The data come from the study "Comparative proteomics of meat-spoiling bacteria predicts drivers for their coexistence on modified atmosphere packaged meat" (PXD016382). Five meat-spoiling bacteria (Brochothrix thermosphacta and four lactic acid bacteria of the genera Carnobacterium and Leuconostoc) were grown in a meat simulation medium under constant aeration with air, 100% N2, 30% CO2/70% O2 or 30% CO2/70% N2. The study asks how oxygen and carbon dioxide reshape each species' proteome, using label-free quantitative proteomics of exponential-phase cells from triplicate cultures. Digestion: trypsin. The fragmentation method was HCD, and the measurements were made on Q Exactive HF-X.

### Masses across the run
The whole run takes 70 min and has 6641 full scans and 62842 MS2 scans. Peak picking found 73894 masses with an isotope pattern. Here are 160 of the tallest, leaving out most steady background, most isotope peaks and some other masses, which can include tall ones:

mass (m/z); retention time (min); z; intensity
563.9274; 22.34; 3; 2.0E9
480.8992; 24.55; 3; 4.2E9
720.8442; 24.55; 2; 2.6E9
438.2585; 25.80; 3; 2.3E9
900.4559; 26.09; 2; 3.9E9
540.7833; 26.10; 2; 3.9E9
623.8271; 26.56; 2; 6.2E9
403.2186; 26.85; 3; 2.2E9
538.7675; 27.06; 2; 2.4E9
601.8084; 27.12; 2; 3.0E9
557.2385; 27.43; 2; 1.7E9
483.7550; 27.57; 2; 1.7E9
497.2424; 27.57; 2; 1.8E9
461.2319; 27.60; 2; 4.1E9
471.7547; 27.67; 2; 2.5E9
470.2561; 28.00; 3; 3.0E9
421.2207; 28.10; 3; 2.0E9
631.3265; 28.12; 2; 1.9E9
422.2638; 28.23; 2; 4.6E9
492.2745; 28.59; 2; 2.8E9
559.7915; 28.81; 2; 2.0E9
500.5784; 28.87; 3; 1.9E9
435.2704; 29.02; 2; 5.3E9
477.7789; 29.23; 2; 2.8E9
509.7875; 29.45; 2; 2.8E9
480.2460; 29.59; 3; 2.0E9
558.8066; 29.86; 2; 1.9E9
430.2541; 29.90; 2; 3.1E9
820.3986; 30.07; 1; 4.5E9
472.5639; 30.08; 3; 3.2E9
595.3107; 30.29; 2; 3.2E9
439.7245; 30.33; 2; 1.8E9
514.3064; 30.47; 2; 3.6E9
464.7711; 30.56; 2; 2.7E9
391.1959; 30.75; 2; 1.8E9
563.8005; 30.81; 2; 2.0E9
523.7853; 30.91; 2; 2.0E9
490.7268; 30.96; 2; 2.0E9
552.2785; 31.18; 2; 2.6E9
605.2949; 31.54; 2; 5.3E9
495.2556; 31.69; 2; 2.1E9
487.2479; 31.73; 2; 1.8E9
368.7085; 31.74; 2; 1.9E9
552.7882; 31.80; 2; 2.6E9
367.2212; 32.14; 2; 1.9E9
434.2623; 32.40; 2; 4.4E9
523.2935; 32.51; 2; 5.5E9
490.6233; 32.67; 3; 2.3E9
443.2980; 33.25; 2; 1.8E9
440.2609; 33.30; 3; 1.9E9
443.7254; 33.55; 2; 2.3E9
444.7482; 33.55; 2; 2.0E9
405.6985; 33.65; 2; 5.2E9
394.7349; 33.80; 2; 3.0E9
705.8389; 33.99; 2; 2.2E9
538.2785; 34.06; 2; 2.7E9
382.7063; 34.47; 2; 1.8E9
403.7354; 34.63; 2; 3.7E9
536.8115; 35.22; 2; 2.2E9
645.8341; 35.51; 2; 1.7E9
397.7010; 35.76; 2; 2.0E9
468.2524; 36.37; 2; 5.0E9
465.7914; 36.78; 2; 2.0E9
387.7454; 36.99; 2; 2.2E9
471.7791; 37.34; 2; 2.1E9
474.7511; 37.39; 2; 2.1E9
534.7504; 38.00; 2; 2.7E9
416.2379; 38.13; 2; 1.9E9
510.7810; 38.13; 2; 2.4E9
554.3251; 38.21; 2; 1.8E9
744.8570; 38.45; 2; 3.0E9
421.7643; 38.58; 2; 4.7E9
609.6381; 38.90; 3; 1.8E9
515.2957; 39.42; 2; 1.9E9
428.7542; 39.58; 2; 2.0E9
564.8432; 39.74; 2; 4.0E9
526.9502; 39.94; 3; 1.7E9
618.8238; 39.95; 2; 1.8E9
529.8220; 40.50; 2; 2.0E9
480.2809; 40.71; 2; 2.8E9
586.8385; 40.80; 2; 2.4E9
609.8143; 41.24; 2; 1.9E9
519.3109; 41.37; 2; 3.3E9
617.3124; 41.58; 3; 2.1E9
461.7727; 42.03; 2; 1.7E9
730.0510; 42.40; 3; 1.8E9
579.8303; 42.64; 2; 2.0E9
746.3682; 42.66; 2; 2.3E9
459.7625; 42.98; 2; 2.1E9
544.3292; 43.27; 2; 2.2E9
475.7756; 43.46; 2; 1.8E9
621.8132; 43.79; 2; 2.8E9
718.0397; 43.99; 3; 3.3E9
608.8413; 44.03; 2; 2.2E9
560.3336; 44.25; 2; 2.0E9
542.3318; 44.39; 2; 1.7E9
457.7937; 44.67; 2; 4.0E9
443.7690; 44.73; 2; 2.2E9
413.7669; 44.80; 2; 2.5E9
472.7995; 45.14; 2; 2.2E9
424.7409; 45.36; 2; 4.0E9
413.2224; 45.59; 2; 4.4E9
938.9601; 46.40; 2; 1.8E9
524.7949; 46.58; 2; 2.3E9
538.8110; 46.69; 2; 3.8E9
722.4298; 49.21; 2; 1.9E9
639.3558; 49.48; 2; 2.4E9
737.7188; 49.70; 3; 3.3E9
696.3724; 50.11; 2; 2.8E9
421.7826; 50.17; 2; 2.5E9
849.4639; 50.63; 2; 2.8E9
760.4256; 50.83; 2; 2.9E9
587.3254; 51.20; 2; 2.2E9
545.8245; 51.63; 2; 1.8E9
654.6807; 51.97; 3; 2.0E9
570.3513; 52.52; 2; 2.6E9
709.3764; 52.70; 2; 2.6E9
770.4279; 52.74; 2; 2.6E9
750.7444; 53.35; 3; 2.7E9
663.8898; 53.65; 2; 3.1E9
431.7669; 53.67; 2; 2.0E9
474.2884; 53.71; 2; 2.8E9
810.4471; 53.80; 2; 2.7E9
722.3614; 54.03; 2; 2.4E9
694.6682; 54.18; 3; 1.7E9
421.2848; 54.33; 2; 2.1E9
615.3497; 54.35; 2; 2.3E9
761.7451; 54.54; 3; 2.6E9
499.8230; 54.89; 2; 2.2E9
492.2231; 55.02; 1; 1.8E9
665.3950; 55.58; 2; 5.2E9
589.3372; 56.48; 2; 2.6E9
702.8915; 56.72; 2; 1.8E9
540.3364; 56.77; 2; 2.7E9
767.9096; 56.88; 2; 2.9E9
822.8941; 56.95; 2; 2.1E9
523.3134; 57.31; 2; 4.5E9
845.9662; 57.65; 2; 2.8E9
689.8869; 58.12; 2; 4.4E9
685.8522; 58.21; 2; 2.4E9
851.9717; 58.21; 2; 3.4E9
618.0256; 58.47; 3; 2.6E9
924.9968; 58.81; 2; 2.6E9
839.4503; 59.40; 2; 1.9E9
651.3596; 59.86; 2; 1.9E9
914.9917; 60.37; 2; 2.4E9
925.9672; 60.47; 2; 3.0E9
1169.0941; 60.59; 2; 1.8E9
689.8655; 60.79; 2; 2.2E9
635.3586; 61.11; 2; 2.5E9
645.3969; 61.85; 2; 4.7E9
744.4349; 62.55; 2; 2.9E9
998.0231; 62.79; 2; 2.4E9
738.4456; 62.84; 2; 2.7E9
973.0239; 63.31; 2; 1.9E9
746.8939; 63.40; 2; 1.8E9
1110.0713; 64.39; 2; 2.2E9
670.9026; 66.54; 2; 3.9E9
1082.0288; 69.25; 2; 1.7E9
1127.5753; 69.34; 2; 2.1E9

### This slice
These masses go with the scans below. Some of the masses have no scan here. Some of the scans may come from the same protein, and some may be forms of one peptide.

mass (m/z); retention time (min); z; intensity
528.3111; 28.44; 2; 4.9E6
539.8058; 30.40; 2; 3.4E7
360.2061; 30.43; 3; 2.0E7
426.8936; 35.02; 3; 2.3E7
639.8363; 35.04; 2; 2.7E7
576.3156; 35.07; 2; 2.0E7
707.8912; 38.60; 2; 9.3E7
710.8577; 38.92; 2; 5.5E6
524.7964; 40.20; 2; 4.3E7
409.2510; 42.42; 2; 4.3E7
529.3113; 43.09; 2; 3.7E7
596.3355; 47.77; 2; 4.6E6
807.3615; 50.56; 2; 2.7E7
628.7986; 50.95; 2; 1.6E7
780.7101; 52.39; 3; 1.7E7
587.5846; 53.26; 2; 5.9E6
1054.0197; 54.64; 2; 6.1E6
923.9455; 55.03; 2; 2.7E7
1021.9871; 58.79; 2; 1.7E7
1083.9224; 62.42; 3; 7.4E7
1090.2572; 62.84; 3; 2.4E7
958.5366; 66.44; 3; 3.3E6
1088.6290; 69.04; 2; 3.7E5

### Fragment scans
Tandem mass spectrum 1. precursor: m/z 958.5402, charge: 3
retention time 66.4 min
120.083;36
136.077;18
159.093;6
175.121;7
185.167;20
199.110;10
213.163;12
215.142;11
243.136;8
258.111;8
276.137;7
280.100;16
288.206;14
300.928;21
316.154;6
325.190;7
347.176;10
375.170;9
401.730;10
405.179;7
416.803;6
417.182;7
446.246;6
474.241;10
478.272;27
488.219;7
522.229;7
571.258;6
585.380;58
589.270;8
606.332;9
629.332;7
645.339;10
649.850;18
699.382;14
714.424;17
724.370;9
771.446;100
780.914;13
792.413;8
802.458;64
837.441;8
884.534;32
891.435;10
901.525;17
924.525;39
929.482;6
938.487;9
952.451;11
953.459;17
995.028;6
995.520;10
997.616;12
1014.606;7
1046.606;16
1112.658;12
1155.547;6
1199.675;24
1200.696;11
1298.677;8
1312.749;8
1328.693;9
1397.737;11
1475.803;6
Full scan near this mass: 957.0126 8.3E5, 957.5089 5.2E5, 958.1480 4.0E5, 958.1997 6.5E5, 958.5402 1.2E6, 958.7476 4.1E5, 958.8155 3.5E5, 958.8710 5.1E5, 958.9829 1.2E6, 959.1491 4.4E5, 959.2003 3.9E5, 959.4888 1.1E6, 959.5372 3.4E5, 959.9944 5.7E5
Best hit: LSEPDRLLPGGYVYLSDLLGEPSILR with an M+1 precursor
Match probability: 90%
Ion assignments:
136.08  immonium Y
175.12  y1
288.21  y2
316.15  int LSD
325.19  int LPGG
375.17  int PGGY
474.24  int PGGYV
585.38  y5
649.85  b12++
699.38  b13++
714.42  y6
771.45  y7
780.91  b14++
837.44  b15++
884.53  y8
924.53  b8
929.48  b17-H2O++
938.49  b17++
995.03  b18++
997.62  y9
1112.66  y10
1199.68  y11
1298.68  b12
1312.75  y12
1397.74  b13
1475.80  y13

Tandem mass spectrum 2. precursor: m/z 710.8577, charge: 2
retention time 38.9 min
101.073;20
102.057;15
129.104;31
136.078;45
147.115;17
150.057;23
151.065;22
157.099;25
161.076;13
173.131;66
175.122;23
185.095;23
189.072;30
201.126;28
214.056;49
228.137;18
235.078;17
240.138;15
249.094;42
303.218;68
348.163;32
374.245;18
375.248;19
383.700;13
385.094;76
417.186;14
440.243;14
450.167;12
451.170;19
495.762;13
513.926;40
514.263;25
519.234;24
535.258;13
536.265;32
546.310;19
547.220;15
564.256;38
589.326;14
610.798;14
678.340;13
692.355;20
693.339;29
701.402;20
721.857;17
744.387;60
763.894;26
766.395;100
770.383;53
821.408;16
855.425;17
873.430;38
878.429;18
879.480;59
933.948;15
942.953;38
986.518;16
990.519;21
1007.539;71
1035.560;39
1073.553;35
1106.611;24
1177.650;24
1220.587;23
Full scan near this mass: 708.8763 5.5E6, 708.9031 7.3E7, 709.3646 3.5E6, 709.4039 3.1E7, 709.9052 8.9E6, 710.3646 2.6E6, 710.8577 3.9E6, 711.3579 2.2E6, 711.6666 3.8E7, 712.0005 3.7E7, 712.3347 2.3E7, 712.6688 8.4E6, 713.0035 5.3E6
Best hit: TVM[Oxidation]SIEPIEEEK
Match probability: 99%
Ion assignments:
102.06  immonium E
129.10  y1-H2O
147.12  y1
173.13  a2
201.13  b2
348.16  b3
417.19  b4-H2O
610.80  y10++
744.39  y6
855.43  y7-H2O
873.43  y7
986.52  y8
1073.55  y9
1220.59  y10

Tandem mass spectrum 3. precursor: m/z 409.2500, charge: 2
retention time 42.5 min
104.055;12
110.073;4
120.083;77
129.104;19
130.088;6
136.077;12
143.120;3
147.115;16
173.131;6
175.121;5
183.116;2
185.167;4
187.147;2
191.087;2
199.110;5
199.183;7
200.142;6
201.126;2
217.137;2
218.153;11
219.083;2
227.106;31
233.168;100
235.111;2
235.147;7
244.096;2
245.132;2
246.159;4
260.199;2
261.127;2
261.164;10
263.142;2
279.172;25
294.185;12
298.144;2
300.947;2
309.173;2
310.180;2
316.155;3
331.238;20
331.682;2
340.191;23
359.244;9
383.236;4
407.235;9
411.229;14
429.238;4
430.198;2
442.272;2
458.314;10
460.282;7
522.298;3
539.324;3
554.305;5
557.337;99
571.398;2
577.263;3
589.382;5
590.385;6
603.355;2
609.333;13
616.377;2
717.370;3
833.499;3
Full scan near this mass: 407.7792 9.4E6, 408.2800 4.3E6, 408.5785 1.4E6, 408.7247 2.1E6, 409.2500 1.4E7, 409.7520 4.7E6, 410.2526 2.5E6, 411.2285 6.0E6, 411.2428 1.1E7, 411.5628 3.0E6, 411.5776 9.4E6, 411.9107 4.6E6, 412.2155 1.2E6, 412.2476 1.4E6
Best hit: FIPEIAK
Match probability: 90%
Ion assignments:
120.08  immonium F
129.10  y1-H2O
130.09  y1-NH3
147.12  y1
199.11  int PE-CO
200.14  y2-H2O
201.13  y2-NH3
218.15  y2
227.11  int PE
233.17  a2
261.16  b2
279.17  y5++
331.24  y3
340.19  int IPE
411.23  int PEIA
442.27  y4-H2O
460.28  y4
539.32  y5-H2O
557.34  y5

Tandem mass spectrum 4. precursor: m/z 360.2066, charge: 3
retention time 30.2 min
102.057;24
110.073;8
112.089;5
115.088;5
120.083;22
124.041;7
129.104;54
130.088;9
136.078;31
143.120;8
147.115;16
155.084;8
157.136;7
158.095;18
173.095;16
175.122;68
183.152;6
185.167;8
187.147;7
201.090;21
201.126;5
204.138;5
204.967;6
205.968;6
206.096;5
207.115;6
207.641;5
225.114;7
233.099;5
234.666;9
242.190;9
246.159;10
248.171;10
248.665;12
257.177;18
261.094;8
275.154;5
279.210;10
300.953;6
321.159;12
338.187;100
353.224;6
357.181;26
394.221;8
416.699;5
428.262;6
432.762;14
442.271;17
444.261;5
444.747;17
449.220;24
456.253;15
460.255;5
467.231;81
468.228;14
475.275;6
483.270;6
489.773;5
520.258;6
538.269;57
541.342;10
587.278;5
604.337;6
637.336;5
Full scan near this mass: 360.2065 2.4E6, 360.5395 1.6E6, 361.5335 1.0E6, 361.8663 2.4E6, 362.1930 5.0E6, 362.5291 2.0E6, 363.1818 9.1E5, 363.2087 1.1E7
Best hit: LKAEVAEYR
Match probability: 98%
Ion assignments:
102.06  immonium E
112.09  immonium R-NH3
136.08  immonium Y
158.10  y1-NH3
173.10  int AE-CO
175.12  y1
201.09  int AE
225.11  y3-H2O++
242.19  b2
321.16  y2-NH3
338.19  y2
442.27  b4
449.22  y3-H2O
467.23  y3
520.26  y4-H2O
538.27  y4
541.34  b5
637.34  y5

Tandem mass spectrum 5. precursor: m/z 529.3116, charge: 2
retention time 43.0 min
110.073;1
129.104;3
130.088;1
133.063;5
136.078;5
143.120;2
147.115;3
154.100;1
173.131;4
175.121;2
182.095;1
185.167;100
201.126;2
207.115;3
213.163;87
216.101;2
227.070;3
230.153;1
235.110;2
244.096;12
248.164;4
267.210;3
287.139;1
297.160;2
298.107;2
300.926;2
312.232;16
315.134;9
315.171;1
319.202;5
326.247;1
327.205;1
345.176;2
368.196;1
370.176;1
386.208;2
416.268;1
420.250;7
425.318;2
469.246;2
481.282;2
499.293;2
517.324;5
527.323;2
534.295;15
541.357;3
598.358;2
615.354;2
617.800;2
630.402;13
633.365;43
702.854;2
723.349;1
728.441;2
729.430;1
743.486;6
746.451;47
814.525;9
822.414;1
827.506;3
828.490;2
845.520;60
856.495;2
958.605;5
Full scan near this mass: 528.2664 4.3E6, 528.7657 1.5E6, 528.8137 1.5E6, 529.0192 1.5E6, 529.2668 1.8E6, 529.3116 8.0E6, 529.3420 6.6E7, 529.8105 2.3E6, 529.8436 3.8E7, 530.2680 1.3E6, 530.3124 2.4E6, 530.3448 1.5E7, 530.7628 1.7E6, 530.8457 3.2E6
Best hit: DQAIITAGIR
Match probability: 90%
Ion assignments:
175.12  y1
216.10  a2
227.07  b2-NH3
244.10  b2
287.14  a3
298.11  b3-NH3
315.13  b3
416.27  y4
630.40  y6
743.49  y7
814.53  y8
Likely co-fragmented peptide: VLVIVNTATK (2+, m/z 529.34): y1 147.12, b2 213.16, y2 248.16, b3 312.23, y3 319.20, y4 420.25, b4 425.32, y5 534.30, y6 633.37, y7 746.45, y8 845.52, y9 958.61

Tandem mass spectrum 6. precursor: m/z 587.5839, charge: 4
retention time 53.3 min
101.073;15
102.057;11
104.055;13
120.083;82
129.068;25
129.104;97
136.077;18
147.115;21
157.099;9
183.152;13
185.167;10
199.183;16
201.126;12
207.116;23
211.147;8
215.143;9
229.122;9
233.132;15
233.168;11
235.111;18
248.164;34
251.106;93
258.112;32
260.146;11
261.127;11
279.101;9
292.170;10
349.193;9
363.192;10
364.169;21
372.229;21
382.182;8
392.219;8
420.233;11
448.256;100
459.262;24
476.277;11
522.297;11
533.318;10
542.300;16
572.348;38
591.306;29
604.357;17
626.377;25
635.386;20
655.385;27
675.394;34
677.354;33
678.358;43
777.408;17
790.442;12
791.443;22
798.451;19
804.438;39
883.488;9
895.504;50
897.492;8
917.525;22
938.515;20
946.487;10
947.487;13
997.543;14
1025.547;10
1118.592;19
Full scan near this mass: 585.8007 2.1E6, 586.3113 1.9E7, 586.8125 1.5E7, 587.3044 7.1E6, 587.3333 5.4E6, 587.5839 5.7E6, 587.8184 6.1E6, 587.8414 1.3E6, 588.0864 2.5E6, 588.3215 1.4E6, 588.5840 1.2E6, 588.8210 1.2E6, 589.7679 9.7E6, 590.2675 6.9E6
Best hit: GVMKPIPTLYKPLMSVDIDTK with an M+1 precursor
Match probability: 90%
Ion assignments:
104.06  immonium M
129.10  a2
136.08  immonium Y
147.12  y1
157.10  b2
248.16  y2
260.15  a3
363.19  y3
476.28  y4
542.30  b10-NH3++
591.31  y5
626.38  b6
777.41  y7
917.53  y16++
1118.59  y10

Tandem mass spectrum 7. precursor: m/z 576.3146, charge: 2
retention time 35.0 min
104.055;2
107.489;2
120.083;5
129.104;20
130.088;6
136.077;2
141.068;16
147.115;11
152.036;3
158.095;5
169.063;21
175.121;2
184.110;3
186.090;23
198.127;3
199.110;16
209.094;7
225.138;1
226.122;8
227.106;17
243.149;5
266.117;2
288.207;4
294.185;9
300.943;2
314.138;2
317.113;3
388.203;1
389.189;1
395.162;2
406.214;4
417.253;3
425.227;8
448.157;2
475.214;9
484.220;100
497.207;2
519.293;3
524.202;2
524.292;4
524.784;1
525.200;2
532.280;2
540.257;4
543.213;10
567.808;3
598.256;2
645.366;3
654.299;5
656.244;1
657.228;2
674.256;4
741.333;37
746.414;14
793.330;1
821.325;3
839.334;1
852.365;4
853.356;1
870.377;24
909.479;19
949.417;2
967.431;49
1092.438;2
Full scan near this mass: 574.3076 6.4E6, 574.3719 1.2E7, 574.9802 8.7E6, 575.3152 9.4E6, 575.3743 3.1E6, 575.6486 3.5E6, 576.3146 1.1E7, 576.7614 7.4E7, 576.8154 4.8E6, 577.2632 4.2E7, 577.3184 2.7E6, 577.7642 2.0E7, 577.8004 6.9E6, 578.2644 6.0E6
Best hit: NKYTIDEIR
Match probability: 90%
Ion assignments:
136.08  immonium Y
158.10  y1-NH3
175.12  y1
225.14  b2-H2O
226.12  b2-NH3
243.15  b2
288.21  y2
388.20  b3-H2O
389.19  b3-NH3
406.21  b3
417.25  y3
519.29  y8++
532.28  y4
645.37  y5
746.41  y6
909.48  y7
Likely co-fragmented peptide: ANPESNDMFK (2+, m/z 576.76): y1 147.12, b2 186.09, y2 294.19, y3 425.23, y4 540.26, y5 654.30, y6 741.33, y7 870.38, y8 967.43

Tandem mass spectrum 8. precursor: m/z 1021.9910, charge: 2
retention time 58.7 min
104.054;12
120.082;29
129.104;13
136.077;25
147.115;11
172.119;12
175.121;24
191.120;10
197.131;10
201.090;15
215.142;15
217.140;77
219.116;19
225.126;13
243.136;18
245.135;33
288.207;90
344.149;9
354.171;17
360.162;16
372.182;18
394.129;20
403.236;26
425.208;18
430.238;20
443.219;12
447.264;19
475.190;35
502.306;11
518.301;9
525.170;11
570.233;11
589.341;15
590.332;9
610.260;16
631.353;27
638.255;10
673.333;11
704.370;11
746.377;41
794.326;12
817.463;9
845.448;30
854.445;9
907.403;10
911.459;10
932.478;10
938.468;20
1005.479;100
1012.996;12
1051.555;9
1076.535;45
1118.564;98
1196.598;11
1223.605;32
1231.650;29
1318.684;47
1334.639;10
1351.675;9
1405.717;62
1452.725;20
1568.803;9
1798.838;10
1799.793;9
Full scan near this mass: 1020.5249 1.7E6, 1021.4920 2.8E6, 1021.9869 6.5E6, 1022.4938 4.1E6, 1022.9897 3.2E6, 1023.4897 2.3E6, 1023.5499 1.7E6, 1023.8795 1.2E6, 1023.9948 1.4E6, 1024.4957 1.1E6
Best hit: MIDDYSSLLC[Carbamidomethyl]VDEVDIR
Match probability: 99%
Ion assignments:
104.05  immonium M
136.08  immonium Y
175.12  y1
217.14  a2
245.14  b2
288.21  y2
344.15  int IDD
360.16  b3
394.13  int DDY
403.24  y3
443.22  int VDEV
475.19  b4
502.31  y4
610.26  a5
631.35  y5
638.26  b5
746.38  y6
845.45  y7
907.40  b8-H2O
1005.48  y8
1118.56  y9
1231.65  y10
1318.68  y11
1405.72  y12
1798.84  y15

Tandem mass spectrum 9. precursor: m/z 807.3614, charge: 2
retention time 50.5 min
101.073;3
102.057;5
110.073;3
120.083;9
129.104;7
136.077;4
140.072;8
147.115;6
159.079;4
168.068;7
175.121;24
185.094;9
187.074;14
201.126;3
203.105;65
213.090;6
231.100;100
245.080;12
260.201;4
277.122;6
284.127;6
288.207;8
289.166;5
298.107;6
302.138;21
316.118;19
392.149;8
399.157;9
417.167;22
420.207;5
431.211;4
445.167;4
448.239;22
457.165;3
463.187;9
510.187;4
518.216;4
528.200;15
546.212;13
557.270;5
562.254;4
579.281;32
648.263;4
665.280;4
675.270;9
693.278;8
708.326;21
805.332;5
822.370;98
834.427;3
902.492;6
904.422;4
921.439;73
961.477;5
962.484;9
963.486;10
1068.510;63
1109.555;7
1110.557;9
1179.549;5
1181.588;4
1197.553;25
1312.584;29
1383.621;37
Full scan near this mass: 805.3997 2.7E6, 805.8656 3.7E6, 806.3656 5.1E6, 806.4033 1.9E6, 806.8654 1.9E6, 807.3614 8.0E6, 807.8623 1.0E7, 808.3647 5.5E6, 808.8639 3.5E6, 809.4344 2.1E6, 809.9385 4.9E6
Best hit: TEADEFVNEMC[Carbamidomethyl]IR
Match probability: 99%
Ion assignments:
102.06  immonium E
120.08  immonium F
159.08  int AD-CO
175.12  y1
187.07  int AD
203.11  a2
213.09  b2-H2O
231.10  b2
245.08  int DE
277.12  int EF
284.13  b3-H2O
288.21  y2
298.11  int EAD-H2O
302.14  b3
316.12  int EAD
392.15  int DEF
399.16  b4-H2O
417.17  b4
431.21  y3-NH3
448.24  y3
463.19  int ADEF
518.22  a5
528.20  b5-H2O
546.21  b5
562.25  y4-NH3
579.28  y4
675.27  b6-H2O
693.28  b6
708.33  y5
822.37  y6
904.42  y7-NH3
921.44  y7
1068.51  y8
1179.55  y9-H2O
1197.55  y9
1312.58  y10
1383.62  y11
Likely co-fragmented peptide: DDNSAFGAYLHMGGR (2+, m/z 805.86): y3 289.17, y4 420.21, y5 557.27, y9 961.48

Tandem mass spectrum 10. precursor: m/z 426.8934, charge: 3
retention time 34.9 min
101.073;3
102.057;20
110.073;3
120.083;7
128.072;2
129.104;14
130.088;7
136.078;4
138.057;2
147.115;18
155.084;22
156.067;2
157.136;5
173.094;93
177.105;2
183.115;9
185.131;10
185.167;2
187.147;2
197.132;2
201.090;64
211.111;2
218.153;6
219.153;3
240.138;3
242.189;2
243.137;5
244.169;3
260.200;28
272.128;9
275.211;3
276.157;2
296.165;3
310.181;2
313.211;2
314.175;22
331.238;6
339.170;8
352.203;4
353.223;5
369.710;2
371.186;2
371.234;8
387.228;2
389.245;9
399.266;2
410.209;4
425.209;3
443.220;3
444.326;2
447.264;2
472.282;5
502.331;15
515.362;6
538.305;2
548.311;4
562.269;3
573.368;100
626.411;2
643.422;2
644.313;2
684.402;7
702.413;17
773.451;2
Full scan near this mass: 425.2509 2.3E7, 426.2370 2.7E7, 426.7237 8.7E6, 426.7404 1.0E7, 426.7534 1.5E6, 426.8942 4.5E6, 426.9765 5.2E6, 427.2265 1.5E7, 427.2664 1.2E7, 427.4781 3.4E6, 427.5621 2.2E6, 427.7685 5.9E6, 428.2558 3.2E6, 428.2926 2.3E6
Best hit: TIHVSPGNYYK
Match probability: 90%
Ion assignments:
110.07  immonium H
129.10  y1-H2O
130.09  y1-NH3
136.08  immonium Y
147.12  y1
187.15  a2
197.13  b2-H2O
310.18  y2
352.20  b3
371.19  y6++
538.31  b5
644.31  y5

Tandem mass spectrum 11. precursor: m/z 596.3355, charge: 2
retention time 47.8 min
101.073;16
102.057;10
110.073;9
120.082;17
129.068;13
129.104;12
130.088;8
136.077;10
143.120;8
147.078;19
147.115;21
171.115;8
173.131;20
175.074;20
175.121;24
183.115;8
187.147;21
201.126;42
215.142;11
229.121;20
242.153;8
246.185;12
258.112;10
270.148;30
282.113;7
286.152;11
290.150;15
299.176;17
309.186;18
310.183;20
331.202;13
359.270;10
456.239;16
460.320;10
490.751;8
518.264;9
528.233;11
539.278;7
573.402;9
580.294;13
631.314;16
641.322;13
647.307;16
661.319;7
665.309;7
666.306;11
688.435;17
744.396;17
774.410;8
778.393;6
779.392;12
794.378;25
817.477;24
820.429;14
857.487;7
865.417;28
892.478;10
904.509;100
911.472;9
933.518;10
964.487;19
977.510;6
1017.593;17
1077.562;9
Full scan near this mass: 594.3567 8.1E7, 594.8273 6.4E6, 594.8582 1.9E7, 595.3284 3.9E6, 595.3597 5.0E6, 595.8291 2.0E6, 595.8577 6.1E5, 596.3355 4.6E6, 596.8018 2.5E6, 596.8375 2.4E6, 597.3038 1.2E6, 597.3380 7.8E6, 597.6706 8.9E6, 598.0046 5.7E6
Best hit: SSISEDLTIVK
Match probability: 99%
Ion assignments:
102.06  immonium E
129.10  y1-H2O
130.09  y1-NH3
147.08  a2
147.12  y1
175.07  b2
246.19  y2
270.15  b3-H2O
359.27  y3
460.32  y4
573.40  y5
688.44  y6
817.48  y7
904.51  y8
1017.59  y9
Likely co-fragmented peptide: EVVAFEIDDR (2+, m/z 596.80): y1 175.12, b2 229.12, y2 290.15, y4 518.26, y5 647.31, y6 794.38, y7 865.42, y8 964.49

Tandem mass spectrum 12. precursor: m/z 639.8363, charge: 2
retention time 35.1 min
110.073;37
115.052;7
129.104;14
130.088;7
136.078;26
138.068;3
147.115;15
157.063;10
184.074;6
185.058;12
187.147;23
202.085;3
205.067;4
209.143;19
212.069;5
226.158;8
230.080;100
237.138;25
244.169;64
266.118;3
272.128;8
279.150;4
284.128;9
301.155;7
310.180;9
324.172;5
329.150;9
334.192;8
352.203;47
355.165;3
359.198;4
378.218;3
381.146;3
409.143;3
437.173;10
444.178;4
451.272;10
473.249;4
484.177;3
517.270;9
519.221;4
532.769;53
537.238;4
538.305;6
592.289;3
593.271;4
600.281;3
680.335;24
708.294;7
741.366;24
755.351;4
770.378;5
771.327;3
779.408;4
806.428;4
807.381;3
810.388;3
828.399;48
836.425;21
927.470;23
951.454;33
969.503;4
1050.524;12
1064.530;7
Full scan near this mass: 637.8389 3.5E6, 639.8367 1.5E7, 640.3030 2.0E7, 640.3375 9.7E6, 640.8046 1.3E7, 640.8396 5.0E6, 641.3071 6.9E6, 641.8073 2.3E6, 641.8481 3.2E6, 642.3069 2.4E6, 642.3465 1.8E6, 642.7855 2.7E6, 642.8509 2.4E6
Same neutral mass as scan 10, at another charge and at about the same time. The peaks in common include scan 10's b3, b5, y1 and y2.
Best hit: TIHVSPGNYYK
Match probability: 99%
Ion assignments:
110.07  immonium H
129.10  y1-H2O
130.09  y1-NH3
136.08  immonium Y
147.12  y1
187.15  a2
209.14  int HV-CO
237.14  int HV
310.18  y2
324.17  int HVS
334.19  b3-H2O
352.20  b3
451.27  b4
473.25  y3
532.77  y9++
538.31  b5
741.37  y6
806.43  b8
810.39  y7-H2O
828.40  y7
927.47  y8
1064.53  y9

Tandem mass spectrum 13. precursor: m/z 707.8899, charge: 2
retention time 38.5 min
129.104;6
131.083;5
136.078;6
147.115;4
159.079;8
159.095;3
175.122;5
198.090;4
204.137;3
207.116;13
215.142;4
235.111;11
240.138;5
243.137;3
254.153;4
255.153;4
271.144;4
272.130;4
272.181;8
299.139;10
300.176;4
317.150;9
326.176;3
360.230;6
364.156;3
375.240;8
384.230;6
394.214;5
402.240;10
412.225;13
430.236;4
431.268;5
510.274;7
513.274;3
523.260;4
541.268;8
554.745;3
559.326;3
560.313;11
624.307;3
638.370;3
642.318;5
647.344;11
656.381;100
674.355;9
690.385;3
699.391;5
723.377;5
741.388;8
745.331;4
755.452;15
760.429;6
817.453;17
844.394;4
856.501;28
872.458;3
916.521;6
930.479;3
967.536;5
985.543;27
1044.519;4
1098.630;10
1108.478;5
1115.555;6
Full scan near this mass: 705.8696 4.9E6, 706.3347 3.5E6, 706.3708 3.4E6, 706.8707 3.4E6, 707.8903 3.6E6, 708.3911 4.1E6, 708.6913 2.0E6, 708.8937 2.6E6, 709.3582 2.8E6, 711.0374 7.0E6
Best hit: GTGTLETVPGAAGGVK
Match probability: 99%
Ion assignments:
129.10  y1-H2O
131.08  a2
147.12  y1
159.08  b2
198.09  b3-H2O
215.14  int TL
243.14  int LE
254.15  int VPG
299.14  b4-H2O
317.15  b4
360.23  y4
402.24  a5
412.23  b5-H2O
430.24  b5
431.27  y5
541.27  b6-H2O
559.33  y7
642.32  b7-H2O
656.38  y8
741.39  b8-H2O
755.45  y9
856.50  y10
967.54  y11-H2O
985.54  y11
1098.63  y12

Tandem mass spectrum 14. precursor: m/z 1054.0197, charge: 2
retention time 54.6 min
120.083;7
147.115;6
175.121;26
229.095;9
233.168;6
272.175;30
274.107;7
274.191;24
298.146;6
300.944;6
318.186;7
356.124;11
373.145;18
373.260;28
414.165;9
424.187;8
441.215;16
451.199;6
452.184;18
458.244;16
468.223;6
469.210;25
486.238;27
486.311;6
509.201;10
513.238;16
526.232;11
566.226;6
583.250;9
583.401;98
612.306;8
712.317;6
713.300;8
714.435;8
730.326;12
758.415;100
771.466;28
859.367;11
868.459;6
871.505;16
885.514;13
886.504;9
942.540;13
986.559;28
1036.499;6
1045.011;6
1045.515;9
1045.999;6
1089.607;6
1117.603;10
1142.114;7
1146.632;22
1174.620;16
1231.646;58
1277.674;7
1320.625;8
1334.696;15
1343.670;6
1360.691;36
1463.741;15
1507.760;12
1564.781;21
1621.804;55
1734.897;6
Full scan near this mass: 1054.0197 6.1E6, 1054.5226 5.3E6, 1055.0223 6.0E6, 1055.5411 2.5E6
Best hit: GSNNLGGFEGGMTNGMPIVVR
Match probability: 99%
Ion assignments:
120.08  immonium F
175.12  y1
229.10  int NN
274.19  y2
356.12  b4-NH3
373.26  y3
458.24  a5
468.22  b5-H2O
469.21  b5-NH3
486.24  b5
526.23  b6-NH3
583.25  b7-NH3
583.40  y5
730.33  b8-NH3
771.47  y7
859.37  b9-NH3
885.51  y8
986.56  y9
1045.01  precursor-H2O++
1045.52  precursor-NH3++
1117.60  y10
1174.62  y11
1231.65  y12
1343.67  y13-NH3
1360.69  y13
1507.76  y14
1564.78  y15
1621.80  y16
1734.90  y17
Likely co-fragmented peptide: ISQDTVEGMGFAIPSNDVVK (2+, m/z 1054.04): y1 147.12, y7 758.42, y8 871.51, y9 942.54, y10 1089.61, y11 1146.63, y12 1277.67, y13 1334.70, y14 1463.74

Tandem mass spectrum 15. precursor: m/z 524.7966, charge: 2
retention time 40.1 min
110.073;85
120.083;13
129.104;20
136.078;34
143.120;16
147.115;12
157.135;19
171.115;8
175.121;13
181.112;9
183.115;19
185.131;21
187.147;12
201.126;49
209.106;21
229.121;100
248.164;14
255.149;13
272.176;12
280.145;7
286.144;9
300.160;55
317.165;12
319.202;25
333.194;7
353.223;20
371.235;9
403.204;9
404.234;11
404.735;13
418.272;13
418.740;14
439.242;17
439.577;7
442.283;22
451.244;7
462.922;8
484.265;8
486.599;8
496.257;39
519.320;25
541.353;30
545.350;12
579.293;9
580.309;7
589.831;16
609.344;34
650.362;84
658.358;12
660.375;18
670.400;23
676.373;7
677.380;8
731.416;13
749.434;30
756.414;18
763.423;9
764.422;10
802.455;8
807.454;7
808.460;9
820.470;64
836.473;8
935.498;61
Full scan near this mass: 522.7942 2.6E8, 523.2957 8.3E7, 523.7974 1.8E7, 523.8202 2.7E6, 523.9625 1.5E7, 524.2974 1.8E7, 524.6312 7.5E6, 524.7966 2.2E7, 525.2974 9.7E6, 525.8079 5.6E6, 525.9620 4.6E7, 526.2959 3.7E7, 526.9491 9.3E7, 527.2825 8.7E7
Best hit: IDAVMTVATK
Match probability: 99%
Ion assignments:
129.10  y1-H2O
143.12  int AV-CO
147.12  y1
171.12  int AV
201.13  a2
229.12  b2
248.16  y2
286.14  int DAV
300.16  b3
319.20  y3
403.20  int AVMT
418.27  y4
519.32  y5
650.36  y6
731.42  y7-H2O
749.43  y7
802.46  y8-H2O
820.47  y8
935.50  y9
Likely co-fragmented peptide: LAAHADLAHEVGIPR (3+, m/z 523.96): y1 175.12, b2 185.13, y2 272.18, y4 442.28, y5 541.35, b6 579.29, y6 670.40, b8 763.42, y7 807.45

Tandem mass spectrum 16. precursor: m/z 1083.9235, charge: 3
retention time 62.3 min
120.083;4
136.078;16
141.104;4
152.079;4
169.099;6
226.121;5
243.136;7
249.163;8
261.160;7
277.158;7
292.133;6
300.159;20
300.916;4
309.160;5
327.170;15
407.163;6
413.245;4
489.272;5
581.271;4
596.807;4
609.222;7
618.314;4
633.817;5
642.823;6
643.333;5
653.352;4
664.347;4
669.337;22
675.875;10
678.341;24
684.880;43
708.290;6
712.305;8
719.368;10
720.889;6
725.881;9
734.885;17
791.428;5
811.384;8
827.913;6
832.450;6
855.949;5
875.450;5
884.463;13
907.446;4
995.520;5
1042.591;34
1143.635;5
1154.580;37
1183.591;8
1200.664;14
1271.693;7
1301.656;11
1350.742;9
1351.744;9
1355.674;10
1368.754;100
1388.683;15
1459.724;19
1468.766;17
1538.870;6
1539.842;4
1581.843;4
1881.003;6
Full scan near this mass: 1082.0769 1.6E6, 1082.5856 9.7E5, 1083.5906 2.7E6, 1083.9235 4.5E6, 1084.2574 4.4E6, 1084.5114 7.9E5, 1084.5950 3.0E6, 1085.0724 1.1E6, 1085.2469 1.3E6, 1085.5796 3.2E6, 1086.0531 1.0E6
Best hit: YLTAGESHGPGLTAIIEGLPAGTPLLTEDINK with an M+1 precursor
Match probability: 99%
Ion assignments:
136.08  immonium Y
141.10  int PA-CO
169.10  int PA
226.12  int PAG
243.14  int IE
249.16  a2
261.16  y2
277.16  b2
300.16  int IEG
327.17  int PAGT
413.25  int IIEG
489.27  y4
618.31  y5
633.82  b13-H2O++
642.82  b13++
669.34  b14-H2O++
675.88  y13-H2O++
678.34  b14++
684.88  y13++
719.37  y6
725.88  b15-H2O++
734.89  b15++
791.43  b16++
832.45  y7
855.95  b17++
875.45  b18-H2O++
884.46  b18++
1042.59  y9
1143.64  y10
1183.59  b12
1200.66  y11
1271.69  y12
1350.74  y13-H2O
1351.74  y13-NH3
1355.67  b14
1368.75  y13
1468.77  b15
1538.87  y15
1581.84  b16
1881.00  b19

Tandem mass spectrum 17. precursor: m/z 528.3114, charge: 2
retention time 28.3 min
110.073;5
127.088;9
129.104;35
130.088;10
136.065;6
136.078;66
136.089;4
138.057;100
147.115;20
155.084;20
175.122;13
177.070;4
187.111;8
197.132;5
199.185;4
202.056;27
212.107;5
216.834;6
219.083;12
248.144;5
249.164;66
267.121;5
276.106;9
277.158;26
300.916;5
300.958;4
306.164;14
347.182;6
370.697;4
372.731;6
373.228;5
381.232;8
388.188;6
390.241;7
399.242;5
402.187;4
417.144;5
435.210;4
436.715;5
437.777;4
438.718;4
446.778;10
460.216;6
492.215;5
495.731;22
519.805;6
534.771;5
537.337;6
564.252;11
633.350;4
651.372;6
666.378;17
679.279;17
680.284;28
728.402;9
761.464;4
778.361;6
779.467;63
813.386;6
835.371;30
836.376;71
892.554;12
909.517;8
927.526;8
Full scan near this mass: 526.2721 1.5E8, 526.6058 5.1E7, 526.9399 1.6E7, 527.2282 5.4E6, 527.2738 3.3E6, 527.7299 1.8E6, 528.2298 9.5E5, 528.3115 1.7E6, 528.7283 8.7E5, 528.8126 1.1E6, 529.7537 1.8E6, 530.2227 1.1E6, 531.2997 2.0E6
Best hit: YLLERPHK
Match probability: 95%
Ion assignments:
110.07  immonium H
129.10  y1-H2O
130.09  y1-NH3
136.08  immonium Y
147.12  y1
249.16  a2
277.16  b2
381.23  y3
390.24  b3
399.24  int LER
437.78  y7-H2O++
446.78  y7++
537.34  y4
666.38  y5
779.47  y6
892.55  y7

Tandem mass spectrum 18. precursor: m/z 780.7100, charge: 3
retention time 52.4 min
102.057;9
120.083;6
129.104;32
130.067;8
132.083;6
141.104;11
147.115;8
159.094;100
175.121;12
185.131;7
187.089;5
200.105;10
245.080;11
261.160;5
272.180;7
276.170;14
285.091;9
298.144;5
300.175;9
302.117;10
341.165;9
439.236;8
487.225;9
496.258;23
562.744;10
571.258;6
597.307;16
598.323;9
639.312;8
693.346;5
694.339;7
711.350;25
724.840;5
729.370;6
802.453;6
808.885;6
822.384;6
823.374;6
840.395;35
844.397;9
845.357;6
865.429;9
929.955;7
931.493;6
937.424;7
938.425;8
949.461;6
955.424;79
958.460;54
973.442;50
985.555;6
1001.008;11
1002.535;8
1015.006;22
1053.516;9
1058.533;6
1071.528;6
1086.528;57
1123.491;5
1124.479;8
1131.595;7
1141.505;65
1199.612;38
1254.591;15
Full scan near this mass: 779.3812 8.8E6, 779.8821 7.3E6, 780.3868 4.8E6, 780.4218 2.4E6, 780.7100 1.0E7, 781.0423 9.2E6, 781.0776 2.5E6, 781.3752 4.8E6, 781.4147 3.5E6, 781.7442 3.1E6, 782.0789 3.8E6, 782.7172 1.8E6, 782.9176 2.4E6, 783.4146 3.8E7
Best hit: KPGSEVMDEILWDENTGYTR
Match probability: 99%
Ion assignments:
102.06  immonium E
159.09  immonium W
175.12  y1
245.08  int DE
272.18  int LW-CO
276.17  y2
300.18  int LW
302.12  int WD
439.24  y3
487.23  b9++
496.26  y4
562.74  y9-NH3++
571.26  y9++
597.31  y5
598.32  b6
693.35  b12++
711.35  y6
729.37  b7
822.38  y7-H2O
823.37  y7-NH3
840.40  y7
844.40  b8
955.42  y8
973.44  b9
1058.53  a10
1086.53  b10
1123.49  y9-H2O
1124.48  y9-NH3
1141.51  y9
1199.61  b11
1254.59  y10

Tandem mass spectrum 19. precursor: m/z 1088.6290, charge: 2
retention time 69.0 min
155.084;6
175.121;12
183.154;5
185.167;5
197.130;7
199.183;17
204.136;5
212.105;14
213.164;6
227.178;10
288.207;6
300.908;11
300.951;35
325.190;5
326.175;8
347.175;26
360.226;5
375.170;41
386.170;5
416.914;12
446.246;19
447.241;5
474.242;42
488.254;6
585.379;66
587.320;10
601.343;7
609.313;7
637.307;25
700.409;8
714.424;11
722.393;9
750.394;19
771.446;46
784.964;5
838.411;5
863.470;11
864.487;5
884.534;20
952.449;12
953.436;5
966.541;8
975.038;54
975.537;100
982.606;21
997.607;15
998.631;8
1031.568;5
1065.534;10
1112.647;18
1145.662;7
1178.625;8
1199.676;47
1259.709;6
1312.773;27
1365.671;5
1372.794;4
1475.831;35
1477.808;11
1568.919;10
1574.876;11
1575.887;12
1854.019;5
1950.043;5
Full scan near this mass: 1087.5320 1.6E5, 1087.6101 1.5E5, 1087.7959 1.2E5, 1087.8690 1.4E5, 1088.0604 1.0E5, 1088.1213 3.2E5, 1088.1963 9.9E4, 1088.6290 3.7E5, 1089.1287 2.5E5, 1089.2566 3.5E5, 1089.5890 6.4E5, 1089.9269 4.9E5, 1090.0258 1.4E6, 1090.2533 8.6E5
Best hit: LLPGGYVYLSDLLGEPSILR with an M+1 precursor
Match probability: 99%
Ion assignments:
155.08  int PG
175.12  y1
199.18  a2
212.11  int PGG
227.18  b2
288.21  y2
325.19  int LPGG
375.17  int PGGY
474.24  int PGGYV
585.38  y5
601.34  b6
637.31  int PGGYVY
700.41  b7
714.42  y6
771.45  y7
863.47  b8
884.53  y8
975.04  y18++
975.54  y18++ isotope
997.61  y9
1031.57  y19++
1112.65  y10
1178.63  b11
1199.68  y11
1312.77  y12
1475.83  y13

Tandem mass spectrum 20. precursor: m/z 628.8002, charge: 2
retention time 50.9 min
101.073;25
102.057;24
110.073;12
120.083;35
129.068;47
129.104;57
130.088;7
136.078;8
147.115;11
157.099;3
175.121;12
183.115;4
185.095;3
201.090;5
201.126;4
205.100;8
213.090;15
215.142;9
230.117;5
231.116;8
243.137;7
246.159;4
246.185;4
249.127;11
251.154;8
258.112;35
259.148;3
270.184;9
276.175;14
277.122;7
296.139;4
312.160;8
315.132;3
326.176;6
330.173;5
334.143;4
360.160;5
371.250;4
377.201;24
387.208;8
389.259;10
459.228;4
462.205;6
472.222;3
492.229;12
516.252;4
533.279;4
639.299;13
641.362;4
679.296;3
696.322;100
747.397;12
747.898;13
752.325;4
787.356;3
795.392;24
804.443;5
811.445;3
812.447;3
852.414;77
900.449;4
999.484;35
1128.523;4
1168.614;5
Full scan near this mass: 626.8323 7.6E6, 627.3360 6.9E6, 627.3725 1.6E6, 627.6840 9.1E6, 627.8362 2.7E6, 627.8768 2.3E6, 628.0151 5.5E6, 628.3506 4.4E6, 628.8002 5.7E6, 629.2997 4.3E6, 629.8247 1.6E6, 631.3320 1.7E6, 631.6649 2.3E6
Best hit: GAEFGVGFDMAR
Match probability: 99%
Ion assignments:
101.07  a2
102.06  immonium E
120.08  immonium F
129.07  b2
129.10  int GV-CO
157.10  int GV
175.12  y1
201.09  int AE
205.10  int FG
230.12  a3
246.16  y2
249.13  int EF-CO
258.11  b3
277.12  int EF
334.14  int EFG
377.20  y3
462.21  b5
492.23  y4
639.30  y5
679.30  y6-NH3
696.32  y6
795.39  y7
852.41  y8
999.48  y9
1128.52  y10

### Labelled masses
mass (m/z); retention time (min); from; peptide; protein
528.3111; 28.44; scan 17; YLLERPHK; purR
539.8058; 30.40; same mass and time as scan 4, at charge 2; LKAEVAEYR; aroC
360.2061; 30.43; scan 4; LKAEVAEYR; aroC
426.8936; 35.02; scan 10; TIHVSPGNYYK; purR
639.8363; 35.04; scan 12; TIHVSPGNYYK; purR
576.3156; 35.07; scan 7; NKYTIDEIR; aroC
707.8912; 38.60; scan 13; GTGTLETVPGAAGGVK; purR
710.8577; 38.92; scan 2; TVM[Oxidation]SIEPIEEEK; aroC
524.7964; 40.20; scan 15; IDAVMTVATK; purR
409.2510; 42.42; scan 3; FIPEIAK; purR
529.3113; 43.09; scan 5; DQAIITAGIR; aroC
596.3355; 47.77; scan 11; SSISEDLTIVK; purR
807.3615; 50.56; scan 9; TEADEFVNEMC[Carbamidomethyl]IR; purR
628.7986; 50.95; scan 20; GAEFGVGFDMAR; aroC
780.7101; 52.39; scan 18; KPGSEVMDEILWDENTGYTR; aroC
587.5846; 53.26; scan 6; GVMKPIPTLYKPLMSVDIDTK with an M+1 precursor; aroC
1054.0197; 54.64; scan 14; GSNNLGGFEGGMTNGMPIVVR; aroC
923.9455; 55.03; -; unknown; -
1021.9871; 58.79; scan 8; MIDDYSSLLC[Carbamidomethyl]VDEVDIR; purR
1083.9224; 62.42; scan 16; YLTAGESHGPGLTAIIEGLPAGTPLLTEDINK with an M+1 precursor; aroC
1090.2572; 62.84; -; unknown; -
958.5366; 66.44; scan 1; LSEPDRLLPGGYVYLSDLLGEPSILR with an M+1 precursor; purR
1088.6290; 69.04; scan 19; LLPGGYVYLSDLLGEPSILR with an M+1 precursor; purR

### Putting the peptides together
- Scans 1, 3, 8, 9, 10, 11, 12, 13, 15, 17 and 19: 10 peptides of Pur operon repressor (purR, A0AAW9K063). These scans cover residues 15-22, 38-48, 55-116, 131-140, 242-258 and 261-271 of its 273 residues.
- Scans 2, 4, 5, 6, 7, 14, 16, 18 and 20: 9 peptides of Chorismate synthase (aroC, A0AAW9K5P3). These scans cover residues 3-34, 54-63, 86-97, 173-181, 255-328 and 374-382 of its 388 residues.